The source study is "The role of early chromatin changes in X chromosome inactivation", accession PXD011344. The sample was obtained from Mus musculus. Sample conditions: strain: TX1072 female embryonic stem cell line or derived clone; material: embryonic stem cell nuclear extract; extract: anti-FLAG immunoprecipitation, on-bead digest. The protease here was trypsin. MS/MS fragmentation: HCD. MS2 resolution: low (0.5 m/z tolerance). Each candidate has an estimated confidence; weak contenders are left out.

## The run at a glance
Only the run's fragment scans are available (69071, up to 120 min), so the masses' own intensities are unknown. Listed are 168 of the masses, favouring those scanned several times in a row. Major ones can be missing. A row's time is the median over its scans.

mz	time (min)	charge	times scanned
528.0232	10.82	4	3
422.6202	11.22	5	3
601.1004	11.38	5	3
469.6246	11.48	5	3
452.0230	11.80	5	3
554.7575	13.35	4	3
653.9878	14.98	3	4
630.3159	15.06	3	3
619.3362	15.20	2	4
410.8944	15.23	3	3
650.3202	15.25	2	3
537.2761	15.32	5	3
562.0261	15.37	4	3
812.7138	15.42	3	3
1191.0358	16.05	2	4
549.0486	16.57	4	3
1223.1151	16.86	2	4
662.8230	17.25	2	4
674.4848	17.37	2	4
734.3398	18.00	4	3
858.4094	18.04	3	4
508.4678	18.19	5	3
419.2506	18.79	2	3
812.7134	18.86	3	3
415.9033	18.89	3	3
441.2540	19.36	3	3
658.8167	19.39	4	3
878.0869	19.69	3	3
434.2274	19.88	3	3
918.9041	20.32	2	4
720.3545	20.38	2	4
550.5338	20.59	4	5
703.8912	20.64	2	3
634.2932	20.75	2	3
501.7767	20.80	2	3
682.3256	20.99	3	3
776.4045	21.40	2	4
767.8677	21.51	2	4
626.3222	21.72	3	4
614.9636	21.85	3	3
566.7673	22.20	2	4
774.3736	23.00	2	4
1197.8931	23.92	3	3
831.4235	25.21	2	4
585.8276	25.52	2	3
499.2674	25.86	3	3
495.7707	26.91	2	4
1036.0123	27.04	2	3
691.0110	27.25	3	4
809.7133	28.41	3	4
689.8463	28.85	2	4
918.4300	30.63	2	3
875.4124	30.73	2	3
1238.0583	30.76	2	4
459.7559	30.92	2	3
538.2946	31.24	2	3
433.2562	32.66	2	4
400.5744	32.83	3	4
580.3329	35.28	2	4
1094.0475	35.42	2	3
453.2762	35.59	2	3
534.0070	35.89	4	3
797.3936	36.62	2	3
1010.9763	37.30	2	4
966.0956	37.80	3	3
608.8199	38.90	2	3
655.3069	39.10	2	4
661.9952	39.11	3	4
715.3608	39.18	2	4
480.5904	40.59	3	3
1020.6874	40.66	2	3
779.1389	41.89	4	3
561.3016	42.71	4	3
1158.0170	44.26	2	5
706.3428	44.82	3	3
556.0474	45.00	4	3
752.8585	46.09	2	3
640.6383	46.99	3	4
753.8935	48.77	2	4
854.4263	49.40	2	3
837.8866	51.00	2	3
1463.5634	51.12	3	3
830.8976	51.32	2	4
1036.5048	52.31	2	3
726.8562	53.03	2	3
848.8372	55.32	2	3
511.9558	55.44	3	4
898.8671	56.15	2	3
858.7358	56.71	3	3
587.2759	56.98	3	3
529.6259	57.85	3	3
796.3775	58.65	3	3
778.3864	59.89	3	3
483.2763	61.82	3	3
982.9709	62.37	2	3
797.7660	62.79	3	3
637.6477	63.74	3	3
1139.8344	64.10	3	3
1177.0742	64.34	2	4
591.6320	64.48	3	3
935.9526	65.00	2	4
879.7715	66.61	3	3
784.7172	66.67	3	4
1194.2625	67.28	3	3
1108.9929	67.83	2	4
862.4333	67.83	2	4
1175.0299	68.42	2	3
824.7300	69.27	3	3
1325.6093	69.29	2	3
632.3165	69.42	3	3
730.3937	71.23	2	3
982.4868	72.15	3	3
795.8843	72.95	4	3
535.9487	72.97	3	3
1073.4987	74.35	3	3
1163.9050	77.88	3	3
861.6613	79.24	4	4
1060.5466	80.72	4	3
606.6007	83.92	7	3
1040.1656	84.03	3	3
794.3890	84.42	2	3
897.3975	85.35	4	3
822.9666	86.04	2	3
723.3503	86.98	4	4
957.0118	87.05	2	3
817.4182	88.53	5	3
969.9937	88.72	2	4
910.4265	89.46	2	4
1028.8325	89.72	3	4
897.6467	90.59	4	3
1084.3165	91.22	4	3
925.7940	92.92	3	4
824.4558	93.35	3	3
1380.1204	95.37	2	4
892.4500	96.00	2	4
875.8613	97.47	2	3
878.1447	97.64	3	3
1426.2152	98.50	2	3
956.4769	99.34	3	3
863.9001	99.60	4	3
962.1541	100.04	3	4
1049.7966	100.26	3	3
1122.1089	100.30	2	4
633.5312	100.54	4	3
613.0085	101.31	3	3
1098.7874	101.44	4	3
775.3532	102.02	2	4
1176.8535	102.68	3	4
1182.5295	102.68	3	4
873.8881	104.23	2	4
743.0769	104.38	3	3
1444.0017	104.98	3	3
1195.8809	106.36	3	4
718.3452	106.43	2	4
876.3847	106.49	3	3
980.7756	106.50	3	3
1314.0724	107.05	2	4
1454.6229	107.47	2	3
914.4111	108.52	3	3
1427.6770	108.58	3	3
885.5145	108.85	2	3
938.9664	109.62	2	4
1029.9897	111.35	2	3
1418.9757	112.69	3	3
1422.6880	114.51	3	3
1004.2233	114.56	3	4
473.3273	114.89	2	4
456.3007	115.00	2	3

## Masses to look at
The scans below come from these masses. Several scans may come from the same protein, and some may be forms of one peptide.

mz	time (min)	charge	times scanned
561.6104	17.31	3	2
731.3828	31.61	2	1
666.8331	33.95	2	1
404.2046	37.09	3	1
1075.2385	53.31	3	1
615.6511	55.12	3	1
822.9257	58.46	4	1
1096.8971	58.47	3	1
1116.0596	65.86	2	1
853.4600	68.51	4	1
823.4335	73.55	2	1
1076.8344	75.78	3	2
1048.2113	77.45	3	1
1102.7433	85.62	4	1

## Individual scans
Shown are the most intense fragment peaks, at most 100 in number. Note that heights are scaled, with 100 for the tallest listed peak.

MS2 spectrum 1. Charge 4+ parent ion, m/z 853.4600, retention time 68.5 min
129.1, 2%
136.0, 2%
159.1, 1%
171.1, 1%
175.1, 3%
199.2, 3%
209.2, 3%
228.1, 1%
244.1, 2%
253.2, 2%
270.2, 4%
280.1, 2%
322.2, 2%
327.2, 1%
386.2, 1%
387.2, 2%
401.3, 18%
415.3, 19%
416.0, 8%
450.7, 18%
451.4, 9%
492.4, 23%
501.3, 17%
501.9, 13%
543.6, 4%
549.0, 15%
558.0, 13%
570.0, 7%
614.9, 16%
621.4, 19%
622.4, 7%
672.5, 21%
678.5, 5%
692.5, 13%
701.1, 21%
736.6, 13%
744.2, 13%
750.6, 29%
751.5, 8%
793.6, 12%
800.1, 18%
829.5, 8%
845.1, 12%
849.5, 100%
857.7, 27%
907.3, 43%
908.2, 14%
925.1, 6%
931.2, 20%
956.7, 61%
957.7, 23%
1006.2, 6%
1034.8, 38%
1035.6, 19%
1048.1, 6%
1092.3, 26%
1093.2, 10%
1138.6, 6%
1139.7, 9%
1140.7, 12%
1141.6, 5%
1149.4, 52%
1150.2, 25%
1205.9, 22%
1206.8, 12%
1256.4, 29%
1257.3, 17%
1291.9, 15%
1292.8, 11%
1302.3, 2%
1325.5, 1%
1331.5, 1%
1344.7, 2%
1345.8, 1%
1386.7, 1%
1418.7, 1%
Call: IRHVDAHATLNDGVVVQVMGLLSNNNQALRR (very strong, 99%)
Ions assigned: 175.1 (y1), 253.2 (b2-NH3), 270.2 (b2), 322.2 (y5²⁺), 415.3 (b7²⁺), 450.7 (b8²⁺), 501.3 (b9²⁺), 558.0 (b10²⁺), 614.9 (b11²⁺), 621.4 (b5), 622.4 (b5 iso1), 672.5 (b12²⁺), 678.5 (y12²⁺), 692.5 (b6), 701.1 (b13²⁺), 744.2 (y13²⁺), 750.6 (b14²⁺), 793.6 (y14²⁺), 800.1 (b15²⁺), 829.5 (b7), 849.5 (b16²⁺), 857.7 (y15²⁺), 907.3 (y16²⁺ or y25³⁺), 956.7 (y17²⁺), 1006.2 (y18²⁺), 1034.8 (y19²⁺), 1092.3 (y20²⁺), 1149.4 (y21²⁺), 1205.9 (y22²⁺), 1256.4 (y23²⁺), 1291.9 (y24²⁺)

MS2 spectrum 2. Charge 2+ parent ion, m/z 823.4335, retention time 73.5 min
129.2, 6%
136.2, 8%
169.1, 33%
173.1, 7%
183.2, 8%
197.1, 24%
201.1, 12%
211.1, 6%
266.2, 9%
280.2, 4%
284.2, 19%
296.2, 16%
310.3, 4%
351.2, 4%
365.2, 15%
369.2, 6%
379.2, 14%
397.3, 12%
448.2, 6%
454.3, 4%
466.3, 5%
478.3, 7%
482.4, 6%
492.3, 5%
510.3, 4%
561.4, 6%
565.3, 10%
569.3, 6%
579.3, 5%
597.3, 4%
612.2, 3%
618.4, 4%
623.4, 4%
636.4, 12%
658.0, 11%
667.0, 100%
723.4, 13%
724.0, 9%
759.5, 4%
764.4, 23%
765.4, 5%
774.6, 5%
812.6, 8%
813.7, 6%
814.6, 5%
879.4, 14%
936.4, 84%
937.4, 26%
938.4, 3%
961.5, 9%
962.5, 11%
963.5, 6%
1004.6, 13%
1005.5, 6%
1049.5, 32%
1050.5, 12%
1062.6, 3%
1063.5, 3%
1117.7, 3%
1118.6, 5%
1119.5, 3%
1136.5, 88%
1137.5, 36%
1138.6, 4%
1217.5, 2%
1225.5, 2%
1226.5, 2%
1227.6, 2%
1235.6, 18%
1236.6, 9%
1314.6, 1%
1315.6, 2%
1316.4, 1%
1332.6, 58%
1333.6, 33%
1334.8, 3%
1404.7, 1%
Call: LSLPVSLGDQASISCR (very strong, 99%)
Ions assigned: 173.1 (a2), 183.2 (b2-H2O), 201.1 (b2), 296.2 (b3-H2O), 365.2 (y3), 478.3 (y4), 482.4 (a5), 492.3 (b5-H2O), 510.3 (b5), 565.3 (y5), 579.3 (b6-H2O), 597.3 (b6), 636.4 (y6), 658.0 (y13-H2O²⁺), 667.0 (y13²⁺), 723.4 (y14²⁺), 764.4 (y7), 765.4 (y7 iso1), 879.4 (y8), 936.4 (y9), 937.4 (y9 iso1), 1049.5 (y10), 1050.5 (y10 iso1), 1118.6 (y11-H2O), 1136.5 (y11), 1137.5 (y11 iso1), 1217.5 (y12-H2O), 1235.6 (y12), 1236.6 (y12 iso1), 1314.6 (y13-H2O), 1315.6 (y13-NH3), 1316.4 (y13-NH3 iso1), 1332.6 (y13), 1333.6 (y13 iso1)

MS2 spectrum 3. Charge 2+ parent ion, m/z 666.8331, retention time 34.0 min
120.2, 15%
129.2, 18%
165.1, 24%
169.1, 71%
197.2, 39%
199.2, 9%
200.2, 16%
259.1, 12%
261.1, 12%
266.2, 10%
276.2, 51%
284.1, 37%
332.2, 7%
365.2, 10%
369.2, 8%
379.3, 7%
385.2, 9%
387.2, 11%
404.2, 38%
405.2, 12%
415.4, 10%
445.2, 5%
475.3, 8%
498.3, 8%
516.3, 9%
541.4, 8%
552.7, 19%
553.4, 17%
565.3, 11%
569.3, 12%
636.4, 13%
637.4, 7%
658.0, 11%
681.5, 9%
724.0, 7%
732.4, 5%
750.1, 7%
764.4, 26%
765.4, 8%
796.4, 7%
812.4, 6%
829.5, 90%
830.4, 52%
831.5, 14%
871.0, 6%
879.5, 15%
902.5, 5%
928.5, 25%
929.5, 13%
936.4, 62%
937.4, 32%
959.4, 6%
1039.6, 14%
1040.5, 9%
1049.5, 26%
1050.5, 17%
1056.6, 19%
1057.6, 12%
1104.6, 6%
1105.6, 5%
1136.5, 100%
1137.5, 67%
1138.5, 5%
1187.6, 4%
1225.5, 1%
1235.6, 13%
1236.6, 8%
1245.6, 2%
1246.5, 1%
Relative to scan 2, the neutral mass is about 313.20 Da lighter. Recurring here: scan 2's y5, y6, y7, y8, y9, y10, y11 and y12. Shifted by that mass: that scan's b5 to 197.2 (b2 here), b6 to 284.1 (b3 here).
Call: PVSLGDQASISCR (very strong, 99%)
Ions assigned: 169.1 (a2), 197.2 (b2), 261.1 (y2-NH3), 266.2 (b3-H2O), 284.1 (b3), 365.2 (y3), 369.2 (a4), 379.3 (b4-H2O), 565.3 (y5), 569.3 (b6), 636.4 (y6), 637.4 (y6 iso1), 658.0 (parent-H2O²⁺), 764.4 (y7), 765.4 (y7 iso1), 879.5 (y8), 936.4 (y9), 937.4 (y9 iso1), 1049.5 (y10), 1050.5 (y10 iso1), 1136.5 (y11), 1137.5 (y11 iso1), 1235.6 (y12), 1236.6 (y12 iso1)

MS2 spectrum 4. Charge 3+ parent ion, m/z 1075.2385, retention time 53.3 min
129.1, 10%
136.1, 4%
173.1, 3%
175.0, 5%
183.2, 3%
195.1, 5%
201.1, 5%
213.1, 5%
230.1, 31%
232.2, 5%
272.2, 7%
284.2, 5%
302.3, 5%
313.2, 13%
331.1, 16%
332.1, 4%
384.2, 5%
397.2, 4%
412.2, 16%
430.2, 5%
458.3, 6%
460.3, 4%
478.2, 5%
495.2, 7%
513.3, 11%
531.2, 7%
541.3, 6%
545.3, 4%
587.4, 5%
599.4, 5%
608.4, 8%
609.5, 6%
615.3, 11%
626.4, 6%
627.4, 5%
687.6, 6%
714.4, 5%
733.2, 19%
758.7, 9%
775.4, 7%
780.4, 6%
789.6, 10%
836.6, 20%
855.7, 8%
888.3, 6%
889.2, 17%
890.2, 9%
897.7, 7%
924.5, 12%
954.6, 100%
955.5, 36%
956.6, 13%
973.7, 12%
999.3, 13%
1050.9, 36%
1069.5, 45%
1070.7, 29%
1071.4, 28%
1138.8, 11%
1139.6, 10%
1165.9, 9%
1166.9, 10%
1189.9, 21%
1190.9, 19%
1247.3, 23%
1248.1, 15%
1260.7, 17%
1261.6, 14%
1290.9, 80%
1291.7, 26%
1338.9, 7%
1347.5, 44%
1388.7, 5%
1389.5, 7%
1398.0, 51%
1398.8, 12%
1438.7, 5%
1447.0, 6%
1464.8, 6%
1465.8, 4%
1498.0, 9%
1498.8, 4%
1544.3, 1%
Call: TQTVTISDTANAVKSEIPTKDVPIVHTETK (very strong, 99%)
Ions assigned: 129.1 (y1-H2O), 213.1 (b2-NH3), 230.1 (b2), 313.2 (b3-H2O), 331.1 (b3), 412.2 (b4-H2O), 430.2 (b4), 460.3 (y4-H2O), 478.2 (y4), 513.3 (b5-H2O), 531.2 (b5), 615.3 (y5), 626.4 (b6-H2O), 733.2 (y13²⁺), 789.6 (y14²⁺), 897.7 (y16²⁺), 924.5 (y8), 999.3 (y28³⁺), 1069.5 (parent-H2O³⁺), 1138.8 (y10), 1139.6 (y10 iso1), 1189.9 (y22²⁺), 1290.9 (y24²⁺), 1347.5 (y25²⁺), 1398.0 (y26²⁺), 1464.8 (y13), 1465.8 (y13 iso1), 1498.0 (y28²⁺)

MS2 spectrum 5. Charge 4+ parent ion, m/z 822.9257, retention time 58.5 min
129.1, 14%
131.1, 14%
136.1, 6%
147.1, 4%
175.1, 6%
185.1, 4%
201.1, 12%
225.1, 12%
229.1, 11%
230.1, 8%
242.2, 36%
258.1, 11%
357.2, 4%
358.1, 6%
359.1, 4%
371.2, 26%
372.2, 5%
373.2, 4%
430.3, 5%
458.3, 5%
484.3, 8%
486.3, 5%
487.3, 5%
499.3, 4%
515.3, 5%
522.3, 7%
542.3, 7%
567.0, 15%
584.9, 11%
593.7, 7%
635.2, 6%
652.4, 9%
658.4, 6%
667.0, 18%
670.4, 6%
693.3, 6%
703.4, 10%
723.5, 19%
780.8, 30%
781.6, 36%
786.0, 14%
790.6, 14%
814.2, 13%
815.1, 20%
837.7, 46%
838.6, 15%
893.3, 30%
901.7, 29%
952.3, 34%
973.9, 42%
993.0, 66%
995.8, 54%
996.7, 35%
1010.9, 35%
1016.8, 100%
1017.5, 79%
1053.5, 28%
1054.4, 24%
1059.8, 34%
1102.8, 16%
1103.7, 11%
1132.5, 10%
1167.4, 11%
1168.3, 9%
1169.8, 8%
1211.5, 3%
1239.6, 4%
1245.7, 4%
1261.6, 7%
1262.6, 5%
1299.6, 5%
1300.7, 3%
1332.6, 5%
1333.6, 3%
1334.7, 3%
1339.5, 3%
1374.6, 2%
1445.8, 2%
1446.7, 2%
Call: IQELQSEKETLSTQLDLAETKAESEQLAR (very strong, 99%)
Ions assigned: 175.1 (y1), 225.1 (b2-NH3), 229.1 (y2-NH3), 242.2 (b2), 371.2 (b3), 372.2 (b3 iso1), 484.3 (b4), 487.3 (y4), 567.0 (y10²⁺), 635.2 (y17³⁺), 667.0 (y12²⁺), 703.4 (y6), 723.5 (y13²⁺), 780.8 (y14²⁺), 837.7 (y15²⁺), 893.3 (y24³⁺), 901.7 (y16²⁺), 952.3 (y17²⁺), 973.9 (y26³⁺), 995.8 (y18²⁺), 1016.8 (y27³⁺), 1102.8 (y20²⁺), 1132.5 (y10), 1167.4 (y21²⁺), 1261.6 (y11), 1262.6 (y11 iso1), 1299.6 (b11), 1300.7 (b11 iso1), 1332.6 (y12), 1333.6 (y12 iso1), 1339.5 (y24²⁺), 1445.8 (y13), 1446.7 (y13 iso1)

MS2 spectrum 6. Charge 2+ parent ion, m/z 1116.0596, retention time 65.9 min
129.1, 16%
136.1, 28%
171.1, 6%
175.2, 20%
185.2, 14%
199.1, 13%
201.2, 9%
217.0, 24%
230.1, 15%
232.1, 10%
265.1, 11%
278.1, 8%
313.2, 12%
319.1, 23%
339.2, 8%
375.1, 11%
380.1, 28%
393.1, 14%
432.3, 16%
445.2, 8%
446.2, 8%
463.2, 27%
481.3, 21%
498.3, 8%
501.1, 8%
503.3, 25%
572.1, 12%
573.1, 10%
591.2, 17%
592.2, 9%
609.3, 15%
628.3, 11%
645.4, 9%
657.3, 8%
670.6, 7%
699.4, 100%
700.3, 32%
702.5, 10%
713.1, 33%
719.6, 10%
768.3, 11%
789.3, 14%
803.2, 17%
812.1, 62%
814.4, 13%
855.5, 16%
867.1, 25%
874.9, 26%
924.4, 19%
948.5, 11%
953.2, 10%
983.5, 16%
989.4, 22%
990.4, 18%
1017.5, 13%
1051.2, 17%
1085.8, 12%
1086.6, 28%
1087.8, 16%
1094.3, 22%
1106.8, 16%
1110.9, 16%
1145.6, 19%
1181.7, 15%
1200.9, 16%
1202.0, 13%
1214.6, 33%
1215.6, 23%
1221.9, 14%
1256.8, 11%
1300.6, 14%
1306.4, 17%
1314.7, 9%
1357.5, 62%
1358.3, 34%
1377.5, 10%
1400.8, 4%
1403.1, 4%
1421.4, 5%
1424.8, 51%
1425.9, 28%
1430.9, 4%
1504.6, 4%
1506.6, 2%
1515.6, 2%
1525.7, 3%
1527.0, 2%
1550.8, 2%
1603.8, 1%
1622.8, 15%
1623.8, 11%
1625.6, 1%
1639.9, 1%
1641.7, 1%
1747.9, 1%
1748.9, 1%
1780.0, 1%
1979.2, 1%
Call: SEYTQPTPIQCQGVPVALSGR (very strong, 99%)
Ions assigned: 136.1 (imm Y), 175.2 (y1), 199.1 (b2-H2O), 217.0 (b2), 232.1 (y2), 319.1 (y3), 380.1 (b3), 432.3 (y4), 463.2 (b4-H2O), 481.3 (b4), 503.3 (y5), 591.2 (b5-H2O), 609.3 (b5), 699.4 (y7), 700.3 (y7 iso1), 713.1 (y14²⁺), 789.3 (b7-H2O), 812.1 (y16²⁺), 855.5 (y9), 983.5 (y10), 989.4 (a9), 1017.5 (b9), 1086.6 (y11), 1145.6 (b10), 1214.6 (y12), 1215.6 (y12 iso1), 1424.8 (y14), 1425.9 (y14 iso1), 1504.6 (a14), 1525.7 (y15), 1622.8 (y16), 1623.8 (y16 iso1)

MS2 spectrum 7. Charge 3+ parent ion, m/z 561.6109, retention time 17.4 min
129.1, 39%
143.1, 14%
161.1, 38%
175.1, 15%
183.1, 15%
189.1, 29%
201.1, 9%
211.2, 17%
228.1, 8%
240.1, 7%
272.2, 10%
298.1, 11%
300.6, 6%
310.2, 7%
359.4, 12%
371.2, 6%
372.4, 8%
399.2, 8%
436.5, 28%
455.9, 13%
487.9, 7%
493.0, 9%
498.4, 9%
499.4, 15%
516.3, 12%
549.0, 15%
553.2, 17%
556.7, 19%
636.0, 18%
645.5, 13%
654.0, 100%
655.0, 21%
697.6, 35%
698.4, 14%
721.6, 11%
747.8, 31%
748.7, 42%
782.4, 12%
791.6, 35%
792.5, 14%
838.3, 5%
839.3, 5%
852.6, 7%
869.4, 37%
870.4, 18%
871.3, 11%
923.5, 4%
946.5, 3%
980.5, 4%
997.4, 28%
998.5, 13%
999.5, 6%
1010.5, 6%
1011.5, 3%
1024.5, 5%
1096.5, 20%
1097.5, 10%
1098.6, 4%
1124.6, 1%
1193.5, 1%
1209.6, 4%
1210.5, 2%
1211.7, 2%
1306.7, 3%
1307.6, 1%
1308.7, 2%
Call: TSTSPIVKSFNRNEC (very strong, 99%)
Ions assigned: 161.1 (a2), 189.1 (b2), 272.2 (b3-H2O), 436.5 (y11³⁺), 499.4 (y8²⁺), 549.0 (y9²⁺), 654.0 (y11²⁺), 697.6 (y12²⁺), 747.8 (y13²⁺), 782.4 (y6), 791.6 (y14²⁺), 869.4 (y7), 870.4 (y7 iso1), 980.5 (y8-NH3), 997.4 (y8), 998.5 (y8 iso1), 1096.5 (y9), 1097.5 (y9 iso1), 1209.6 (y10), 1210.5 (y10 iso1), 1306.7 (y11), 1307.6 (y11 iso1)

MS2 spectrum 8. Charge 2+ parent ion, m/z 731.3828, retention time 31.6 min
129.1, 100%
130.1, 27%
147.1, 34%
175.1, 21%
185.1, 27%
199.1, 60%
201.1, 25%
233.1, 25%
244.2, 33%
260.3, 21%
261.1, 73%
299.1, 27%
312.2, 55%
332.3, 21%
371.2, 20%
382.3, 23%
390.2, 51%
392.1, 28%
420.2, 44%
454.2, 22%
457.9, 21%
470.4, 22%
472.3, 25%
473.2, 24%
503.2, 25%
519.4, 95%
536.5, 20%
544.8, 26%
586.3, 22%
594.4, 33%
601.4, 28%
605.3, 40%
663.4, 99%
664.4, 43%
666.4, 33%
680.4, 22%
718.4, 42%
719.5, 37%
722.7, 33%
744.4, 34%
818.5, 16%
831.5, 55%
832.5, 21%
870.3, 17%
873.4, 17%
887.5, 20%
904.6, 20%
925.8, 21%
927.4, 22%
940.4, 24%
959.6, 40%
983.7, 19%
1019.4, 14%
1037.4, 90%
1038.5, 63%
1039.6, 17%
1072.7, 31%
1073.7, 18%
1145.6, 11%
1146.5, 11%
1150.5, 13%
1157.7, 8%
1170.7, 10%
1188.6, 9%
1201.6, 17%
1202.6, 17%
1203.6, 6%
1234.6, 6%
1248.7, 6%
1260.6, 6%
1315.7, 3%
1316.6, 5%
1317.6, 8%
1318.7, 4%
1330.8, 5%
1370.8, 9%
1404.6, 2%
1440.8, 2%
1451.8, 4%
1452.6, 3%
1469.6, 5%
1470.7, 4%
Call: MEELKILSEQNK (very strong, 99%)
Ions assigned: 129.1 (y1-H2O), 147.1 (y1), 233.1 (a2), 244.2 (y2-NH3), 261.1 (b2 or y2), 371.2 (y3-H2O), 390.2 (b3), 503.2 (b4), 601.4 (y10²⁺ or b10²⁺), 605.3 (y5), 718.4 (y6), 722.7 (parent-H2O²⁺), 744.4 (b6), 831.5 (y7), 832.5 (y7 iso1), 927.4 (b8-NH3), 959.6 (y8), 1072.7 (y9), 1201.6 (b10 or y10), 1315.7 (b11), 1330.8 (y11)

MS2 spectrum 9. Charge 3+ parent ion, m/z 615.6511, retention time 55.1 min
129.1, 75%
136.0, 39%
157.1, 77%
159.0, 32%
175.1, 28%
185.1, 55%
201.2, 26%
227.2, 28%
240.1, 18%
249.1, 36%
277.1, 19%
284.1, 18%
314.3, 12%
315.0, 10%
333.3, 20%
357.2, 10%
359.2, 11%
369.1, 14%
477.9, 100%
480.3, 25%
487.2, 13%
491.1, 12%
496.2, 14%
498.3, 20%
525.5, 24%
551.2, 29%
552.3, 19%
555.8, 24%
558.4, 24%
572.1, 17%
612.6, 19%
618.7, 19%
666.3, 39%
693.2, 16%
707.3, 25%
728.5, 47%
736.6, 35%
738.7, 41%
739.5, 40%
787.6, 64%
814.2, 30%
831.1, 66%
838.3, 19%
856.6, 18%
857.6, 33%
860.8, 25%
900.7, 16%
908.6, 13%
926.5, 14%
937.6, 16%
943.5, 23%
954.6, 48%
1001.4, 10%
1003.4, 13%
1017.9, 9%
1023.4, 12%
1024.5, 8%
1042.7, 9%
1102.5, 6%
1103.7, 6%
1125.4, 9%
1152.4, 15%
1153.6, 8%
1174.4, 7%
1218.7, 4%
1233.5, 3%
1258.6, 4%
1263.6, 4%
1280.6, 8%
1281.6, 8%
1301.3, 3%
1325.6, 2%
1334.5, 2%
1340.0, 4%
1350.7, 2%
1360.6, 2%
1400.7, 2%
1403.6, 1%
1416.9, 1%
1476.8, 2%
Call: AISPPVKEDIEDAFSAR (very strong, 99%)
Ions assigned: 157.1 (a2 or y1-H2O), 175.1 (y1), 185.1 (b2), 333.3 (y3), 369.1 (b4), 480.3 (y4), 525.5 (y14³⁺ or b10²⁺), 551.2 (y5), 666.3 (y6), 738.7 (y13²⁺), 787.6 (y14²⁺), 831.1 (y15²⁺), 1023.4 (y9), 1024.5 (y9 iso1), 1152.4 (y10), 1153.6 (y10 iso1), 1263.6 (y11-NH3), 1280.6 (y11), 1281.6 (y11 iso1), 1476.8 (y13)

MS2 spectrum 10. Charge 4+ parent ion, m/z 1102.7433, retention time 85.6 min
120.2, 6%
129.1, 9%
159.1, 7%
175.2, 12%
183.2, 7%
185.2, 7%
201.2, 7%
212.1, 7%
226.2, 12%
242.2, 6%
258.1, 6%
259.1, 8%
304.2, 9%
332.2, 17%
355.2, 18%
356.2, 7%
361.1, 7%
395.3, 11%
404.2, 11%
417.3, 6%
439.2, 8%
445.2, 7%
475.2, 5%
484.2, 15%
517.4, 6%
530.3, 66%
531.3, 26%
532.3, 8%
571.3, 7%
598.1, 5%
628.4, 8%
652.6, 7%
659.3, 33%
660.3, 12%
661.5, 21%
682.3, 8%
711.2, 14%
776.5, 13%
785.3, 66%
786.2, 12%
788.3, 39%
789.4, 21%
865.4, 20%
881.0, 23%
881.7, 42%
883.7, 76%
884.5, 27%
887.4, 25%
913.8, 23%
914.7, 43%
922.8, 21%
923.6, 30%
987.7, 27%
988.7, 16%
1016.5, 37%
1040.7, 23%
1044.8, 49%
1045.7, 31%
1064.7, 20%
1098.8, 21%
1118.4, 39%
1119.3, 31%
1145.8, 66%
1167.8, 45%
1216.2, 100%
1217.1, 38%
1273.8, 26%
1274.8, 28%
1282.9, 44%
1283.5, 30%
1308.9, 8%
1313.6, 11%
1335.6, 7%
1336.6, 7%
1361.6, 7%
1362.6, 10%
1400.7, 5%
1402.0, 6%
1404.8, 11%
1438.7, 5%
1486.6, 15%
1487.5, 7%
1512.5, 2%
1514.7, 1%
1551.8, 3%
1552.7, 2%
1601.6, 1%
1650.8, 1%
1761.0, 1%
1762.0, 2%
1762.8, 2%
Call: FYVHNDIFRYQDEVFGGFVTEPQEESEEEVEEPEER (very strong, 99%)
Ions assigned: 175.2 (y1), 304.2 (y2), 445.2 (b7²⁺), 530.3 (y4), 531.3 (y4 iso1), 659.3 (y5), 660.3 (y5 iso1), 661.5 (b5), 788.3 (y6), 789.4 (y6 iso1), 887.4 (y7), 987.7 (b15²⁺ or y16²⁺), 1016.5 (y8), 1118.4 (b18²⁺), 1167.8 (b19²⁺), 1273.8 (b21-H2O²⁺), 1282.9 (b21²⁺), 1361.6 (y11)

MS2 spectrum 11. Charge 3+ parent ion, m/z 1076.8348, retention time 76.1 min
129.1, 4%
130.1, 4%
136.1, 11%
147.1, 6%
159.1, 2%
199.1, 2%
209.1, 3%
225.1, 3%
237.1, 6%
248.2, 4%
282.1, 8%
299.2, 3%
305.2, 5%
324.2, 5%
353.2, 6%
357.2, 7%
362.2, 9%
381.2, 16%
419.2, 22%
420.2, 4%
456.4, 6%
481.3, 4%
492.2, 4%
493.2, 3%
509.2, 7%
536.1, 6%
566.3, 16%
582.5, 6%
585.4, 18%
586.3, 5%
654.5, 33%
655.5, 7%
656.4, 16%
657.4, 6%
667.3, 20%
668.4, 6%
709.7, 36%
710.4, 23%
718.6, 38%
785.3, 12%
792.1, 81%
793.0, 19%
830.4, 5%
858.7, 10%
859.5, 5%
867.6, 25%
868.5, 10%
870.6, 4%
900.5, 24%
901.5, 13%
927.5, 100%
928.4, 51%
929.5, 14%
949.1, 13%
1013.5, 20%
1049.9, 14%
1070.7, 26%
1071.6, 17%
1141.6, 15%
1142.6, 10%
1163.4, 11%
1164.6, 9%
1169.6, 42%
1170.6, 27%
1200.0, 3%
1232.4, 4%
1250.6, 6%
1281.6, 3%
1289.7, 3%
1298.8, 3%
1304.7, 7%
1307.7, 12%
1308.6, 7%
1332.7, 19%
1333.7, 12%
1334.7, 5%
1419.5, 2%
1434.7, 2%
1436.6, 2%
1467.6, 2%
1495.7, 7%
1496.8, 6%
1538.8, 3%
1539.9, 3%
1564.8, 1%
Call: ISRVEAEDLGVYYCFQGSHFPYTFGGGTK (strong, 90%)
Ions assigned: 129.1 (y1-H2O), 136.1 (imm Y), 147.1 (y1), 248.2 (y2), 305.2 (y3), 357.2 (b3), 362.2 (y4), 419.2 (y5), 420.2 (y5 iso1), 456.4 (b4), 566.3 (y6), 585.4 (b5 or b11²⁺), 656.4 (b6), 657.4 (b6 iso1), 667.3 (y7), 668.4 (y7 iso1), 785.3 (b7), 830.4 (y8), 858.7 (y23³⁺ or y16-H2O²⁺), 867.6 (y16²⁺), 900.5 (b8), 901.5 (b8 iso1), 927.5 (y9), 928.4 (y9 iso1), 949.1 (y17²⁺), 1013.5 (b9), 1070.7 (b10), 1071.6 (b10 iso1), 1141.6 (a11), 1169.6 (b11), 1170.6 (b11 iso1), 1200.0 (b21²⁺), 1304.7 (a12), 1332.7 (b12), 1333.7 (b12 iso1), 1495.7 (b13), 1496.8 (b13 iso1)

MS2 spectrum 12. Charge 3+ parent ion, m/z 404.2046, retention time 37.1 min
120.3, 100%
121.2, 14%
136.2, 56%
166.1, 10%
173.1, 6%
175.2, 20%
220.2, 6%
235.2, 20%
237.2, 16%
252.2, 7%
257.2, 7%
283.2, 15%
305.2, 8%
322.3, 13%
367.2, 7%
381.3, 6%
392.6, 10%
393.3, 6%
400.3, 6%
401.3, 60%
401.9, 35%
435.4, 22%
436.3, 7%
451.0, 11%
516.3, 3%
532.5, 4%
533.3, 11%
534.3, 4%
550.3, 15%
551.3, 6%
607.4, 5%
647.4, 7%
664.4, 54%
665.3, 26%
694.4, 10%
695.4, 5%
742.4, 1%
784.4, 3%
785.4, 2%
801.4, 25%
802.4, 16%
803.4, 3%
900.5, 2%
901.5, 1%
Call: FYVHNDIFR (very strong, 99%)
Ions assigned: 120.3 (imm F), 136.2 (imm Y), 175.2 (y1), 283.2 (a2), 305.2 (y2-NH3), 322.3 (y2), 401.3 (y6²⁺), 435.4 (y3), 451.0 (y7²⁺), 533.3 (y4-NH3), 534.3 (y4-NH3 iso1), 550.3 (y4), 551.3 (y4 iso1), 647.4 (y5-NH3), 664.4 (y5), 665.3 (y5 iso1), 801.4 (y6), 802.4 (y6 iso1), 900.5 (y7)

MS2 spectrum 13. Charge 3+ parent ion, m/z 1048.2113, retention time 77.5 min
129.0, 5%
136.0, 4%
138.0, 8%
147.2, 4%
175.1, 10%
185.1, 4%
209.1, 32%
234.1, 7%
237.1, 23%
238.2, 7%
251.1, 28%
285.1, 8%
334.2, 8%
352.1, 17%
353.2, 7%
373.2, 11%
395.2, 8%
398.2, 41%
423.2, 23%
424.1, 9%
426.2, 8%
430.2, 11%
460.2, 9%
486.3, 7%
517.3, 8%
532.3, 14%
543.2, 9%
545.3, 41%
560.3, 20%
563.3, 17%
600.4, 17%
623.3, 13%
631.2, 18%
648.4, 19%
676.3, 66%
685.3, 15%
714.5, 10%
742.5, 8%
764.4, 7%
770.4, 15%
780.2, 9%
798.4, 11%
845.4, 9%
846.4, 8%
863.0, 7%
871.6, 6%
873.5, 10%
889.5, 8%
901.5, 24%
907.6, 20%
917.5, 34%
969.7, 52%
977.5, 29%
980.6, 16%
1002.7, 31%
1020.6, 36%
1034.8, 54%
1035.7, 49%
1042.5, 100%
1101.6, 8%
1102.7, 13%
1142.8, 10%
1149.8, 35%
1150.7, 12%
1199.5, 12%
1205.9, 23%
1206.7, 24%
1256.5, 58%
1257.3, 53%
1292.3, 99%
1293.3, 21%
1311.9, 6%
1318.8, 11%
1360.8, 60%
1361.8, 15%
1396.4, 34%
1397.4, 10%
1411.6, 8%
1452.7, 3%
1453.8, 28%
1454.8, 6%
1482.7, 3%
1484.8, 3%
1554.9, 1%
Call: HVDAHATLNDGVVVQVMGLLSN(+0.98)NNQALRR (very weak, 35%) / HVDAHATLNDGVVVQ(+0.98)VMGLLSNNNQALRR (very weak, 15%) / HVDAHATLNDGVVVQVMGLLSNNNQ(+0.98)ALRR (very weak, 10%) / HVDAHATLNDGVVVQVMGLLSNNN(+0.98)QALRR (very weak, 10%)
The site of the modification is ambiguous.
Ions assigned, assuming the first: 175.1 (y1), 209.1 (a2), 237.1 (b2), 334.2 (b3-H2O), 352.1 (b3), 395.2 (a4), 423.2 (b4), 424.1 (b4 iso1), 532.3 (a5), 560.3 (b5), 631.2 (b6), 845.4 (b8), 871.6 (y7), 907.6 (y16²⁺ or y25³⁺), 969.7 (y27³⁺), 1002.7 (y28³⁺), 1042.5 (parent-H2O³⁺), 1149.8 (y21²⁺), 1256.5 (y23²⁺), 1292.3 (y24²⁺), 1360.8 (y25²⁺), 1396.4 (y26²⁺), 1411.6 (b14-NH3), 1453.8 (y27²⁺), 1484.8 (b28²⁺)

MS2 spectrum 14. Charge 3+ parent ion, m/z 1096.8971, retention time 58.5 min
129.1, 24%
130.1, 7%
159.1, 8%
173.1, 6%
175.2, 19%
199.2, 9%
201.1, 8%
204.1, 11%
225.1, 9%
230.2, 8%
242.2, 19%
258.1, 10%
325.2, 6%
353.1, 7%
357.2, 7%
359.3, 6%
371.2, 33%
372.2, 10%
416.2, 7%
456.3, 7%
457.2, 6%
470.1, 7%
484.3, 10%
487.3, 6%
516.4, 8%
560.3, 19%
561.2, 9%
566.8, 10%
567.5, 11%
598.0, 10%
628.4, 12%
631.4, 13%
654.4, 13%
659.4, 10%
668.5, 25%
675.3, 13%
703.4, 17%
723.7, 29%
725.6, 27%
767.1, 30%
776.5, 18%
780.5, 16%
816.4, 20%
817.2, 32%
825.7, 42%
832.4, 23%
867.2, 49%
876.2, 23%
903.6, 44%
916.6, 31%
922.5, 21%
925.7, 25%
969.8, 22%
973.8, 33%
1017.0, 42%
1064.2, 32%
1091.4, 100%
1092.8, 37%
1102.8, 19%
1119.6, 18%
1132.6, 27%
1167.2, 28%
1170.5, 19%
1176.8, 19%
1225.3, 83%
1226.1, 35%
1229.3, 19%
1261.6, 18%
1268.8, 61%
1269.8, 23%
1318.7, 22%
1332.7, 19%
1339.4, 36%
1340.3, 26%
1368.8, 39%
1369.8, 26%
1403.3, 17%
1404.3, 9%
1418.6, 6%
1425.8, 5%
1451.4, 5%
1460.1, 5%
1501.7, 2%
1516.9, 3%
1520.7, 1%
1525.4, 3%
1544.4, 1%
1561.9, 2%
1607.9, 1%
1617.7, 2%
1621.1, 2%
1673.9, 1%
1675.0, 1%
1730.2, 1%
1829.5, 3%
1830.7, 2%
The same neutral mass as scan 5, in a different charge state and at about the same time. The peaks in common include scan 5's y11, y12, y13²⁺, y20²⁺, y21²⁺, y24²⁺, y26³⁺ and y27³⁺.
Call: IQELQSEKETLSTQLDLAETKAESEQLAR (very strong, 99%)
Ions assigned: 175.2 (y1), 225.1 (b2-NH3), 242.2 (b2), 353.1 (b3-H2O), 359.3 (y3), 371.2 (b3), 372.2 (b3 iso1), 456.3 (a4), 484.3 (b4), 487.3 (y4), 516.4 (y9²⁺), 566.8 (y10²⁺), 631.4 (y11²⁺), 703.4 (y6), 723.7 (y13²⁺), 832.4 (y7), 903.6 (y8), 922.5 (b16²⁺), 973.8 (y26³⁺), 1017.0 (y27³⁺), 1102.8 (y20²⁺), 1132.6 (y10), 1167.2 (y21²⁺), 1229.3 (b22²⁺), 1261.6 (y11), 1332.7 (y12), 1339.4 (y24²⁺), 1368.8 (b12-H2O), 1369.8 (b12-H2O iso1), 1403.3 (y25²⁺), 1460.1 (y26²⁺), 1673.9 (y15), 1675.0 (y15 iso1)

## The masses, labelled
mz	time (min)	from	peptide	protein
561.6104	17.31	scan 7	TSTSPIVKSFNRNEC	IgE L chain kappa (A0A0D5ZY64)
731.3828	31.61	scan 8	MEELKILSEQNK	Ktn1
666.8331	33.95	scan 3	PVSLGDQASISCR	IgE L chain kappa (A0A0D5ZY64)
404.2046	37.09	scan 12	FYVHNDIFR	G3bp1
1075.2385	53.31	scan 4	TQTVTISDTANAVKSEIPTKDVPIVHTETK	Epb41
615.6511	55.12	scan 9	AISPPVKEDIEDAFSAR	Cep350
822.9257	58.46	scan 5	IQELQSEKETLSTQLDLAETKAESEQLAR	Rock1
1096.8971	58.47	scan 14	IQELQSEKETLSTQLDLAETKAESEQLAR	Rock1
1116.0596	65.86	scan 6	SEYTQPTPIQCQGVPVALSGR	Ddx42
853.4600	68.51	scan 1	IRHVDAHATLNDGVVVQVMGLLSNNNQALRR	G3bp1
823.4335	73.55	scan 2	LSLPVSLGDQASISCR	IgE L chain kappa (A0A0D5ZY64)
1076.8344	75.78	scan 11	ISRVEAEDLGVYYCFQGSHFPYTFGGGTK	a variant or close relative of IgE L chain kappa (A0A0D5ZY64)
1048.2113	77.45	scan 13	HVDAHATLNDGVVVQVMGLLSN(+0.98)NNQALRR (only a guess)	G3bp1, if the peptide is right
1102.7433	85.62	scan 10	FYVHNDIFRYQDEVFGGFVTEPQEESEEEVEEPEER	G3bp1

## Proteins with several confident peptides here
- Scans 1, 10 and 12: 3 peptides of Ras GTPase-activating protein-binding protein 1 (G3bp1, P97855). These scans cover residues 77-107 and 124-159 of its 465 residues. Scan 13 may belong here too.
- Scans 2, 3, 7 and 11: 4 peptides of IgE L chain kappa (A0A0D5ZY64) or of its close relatives.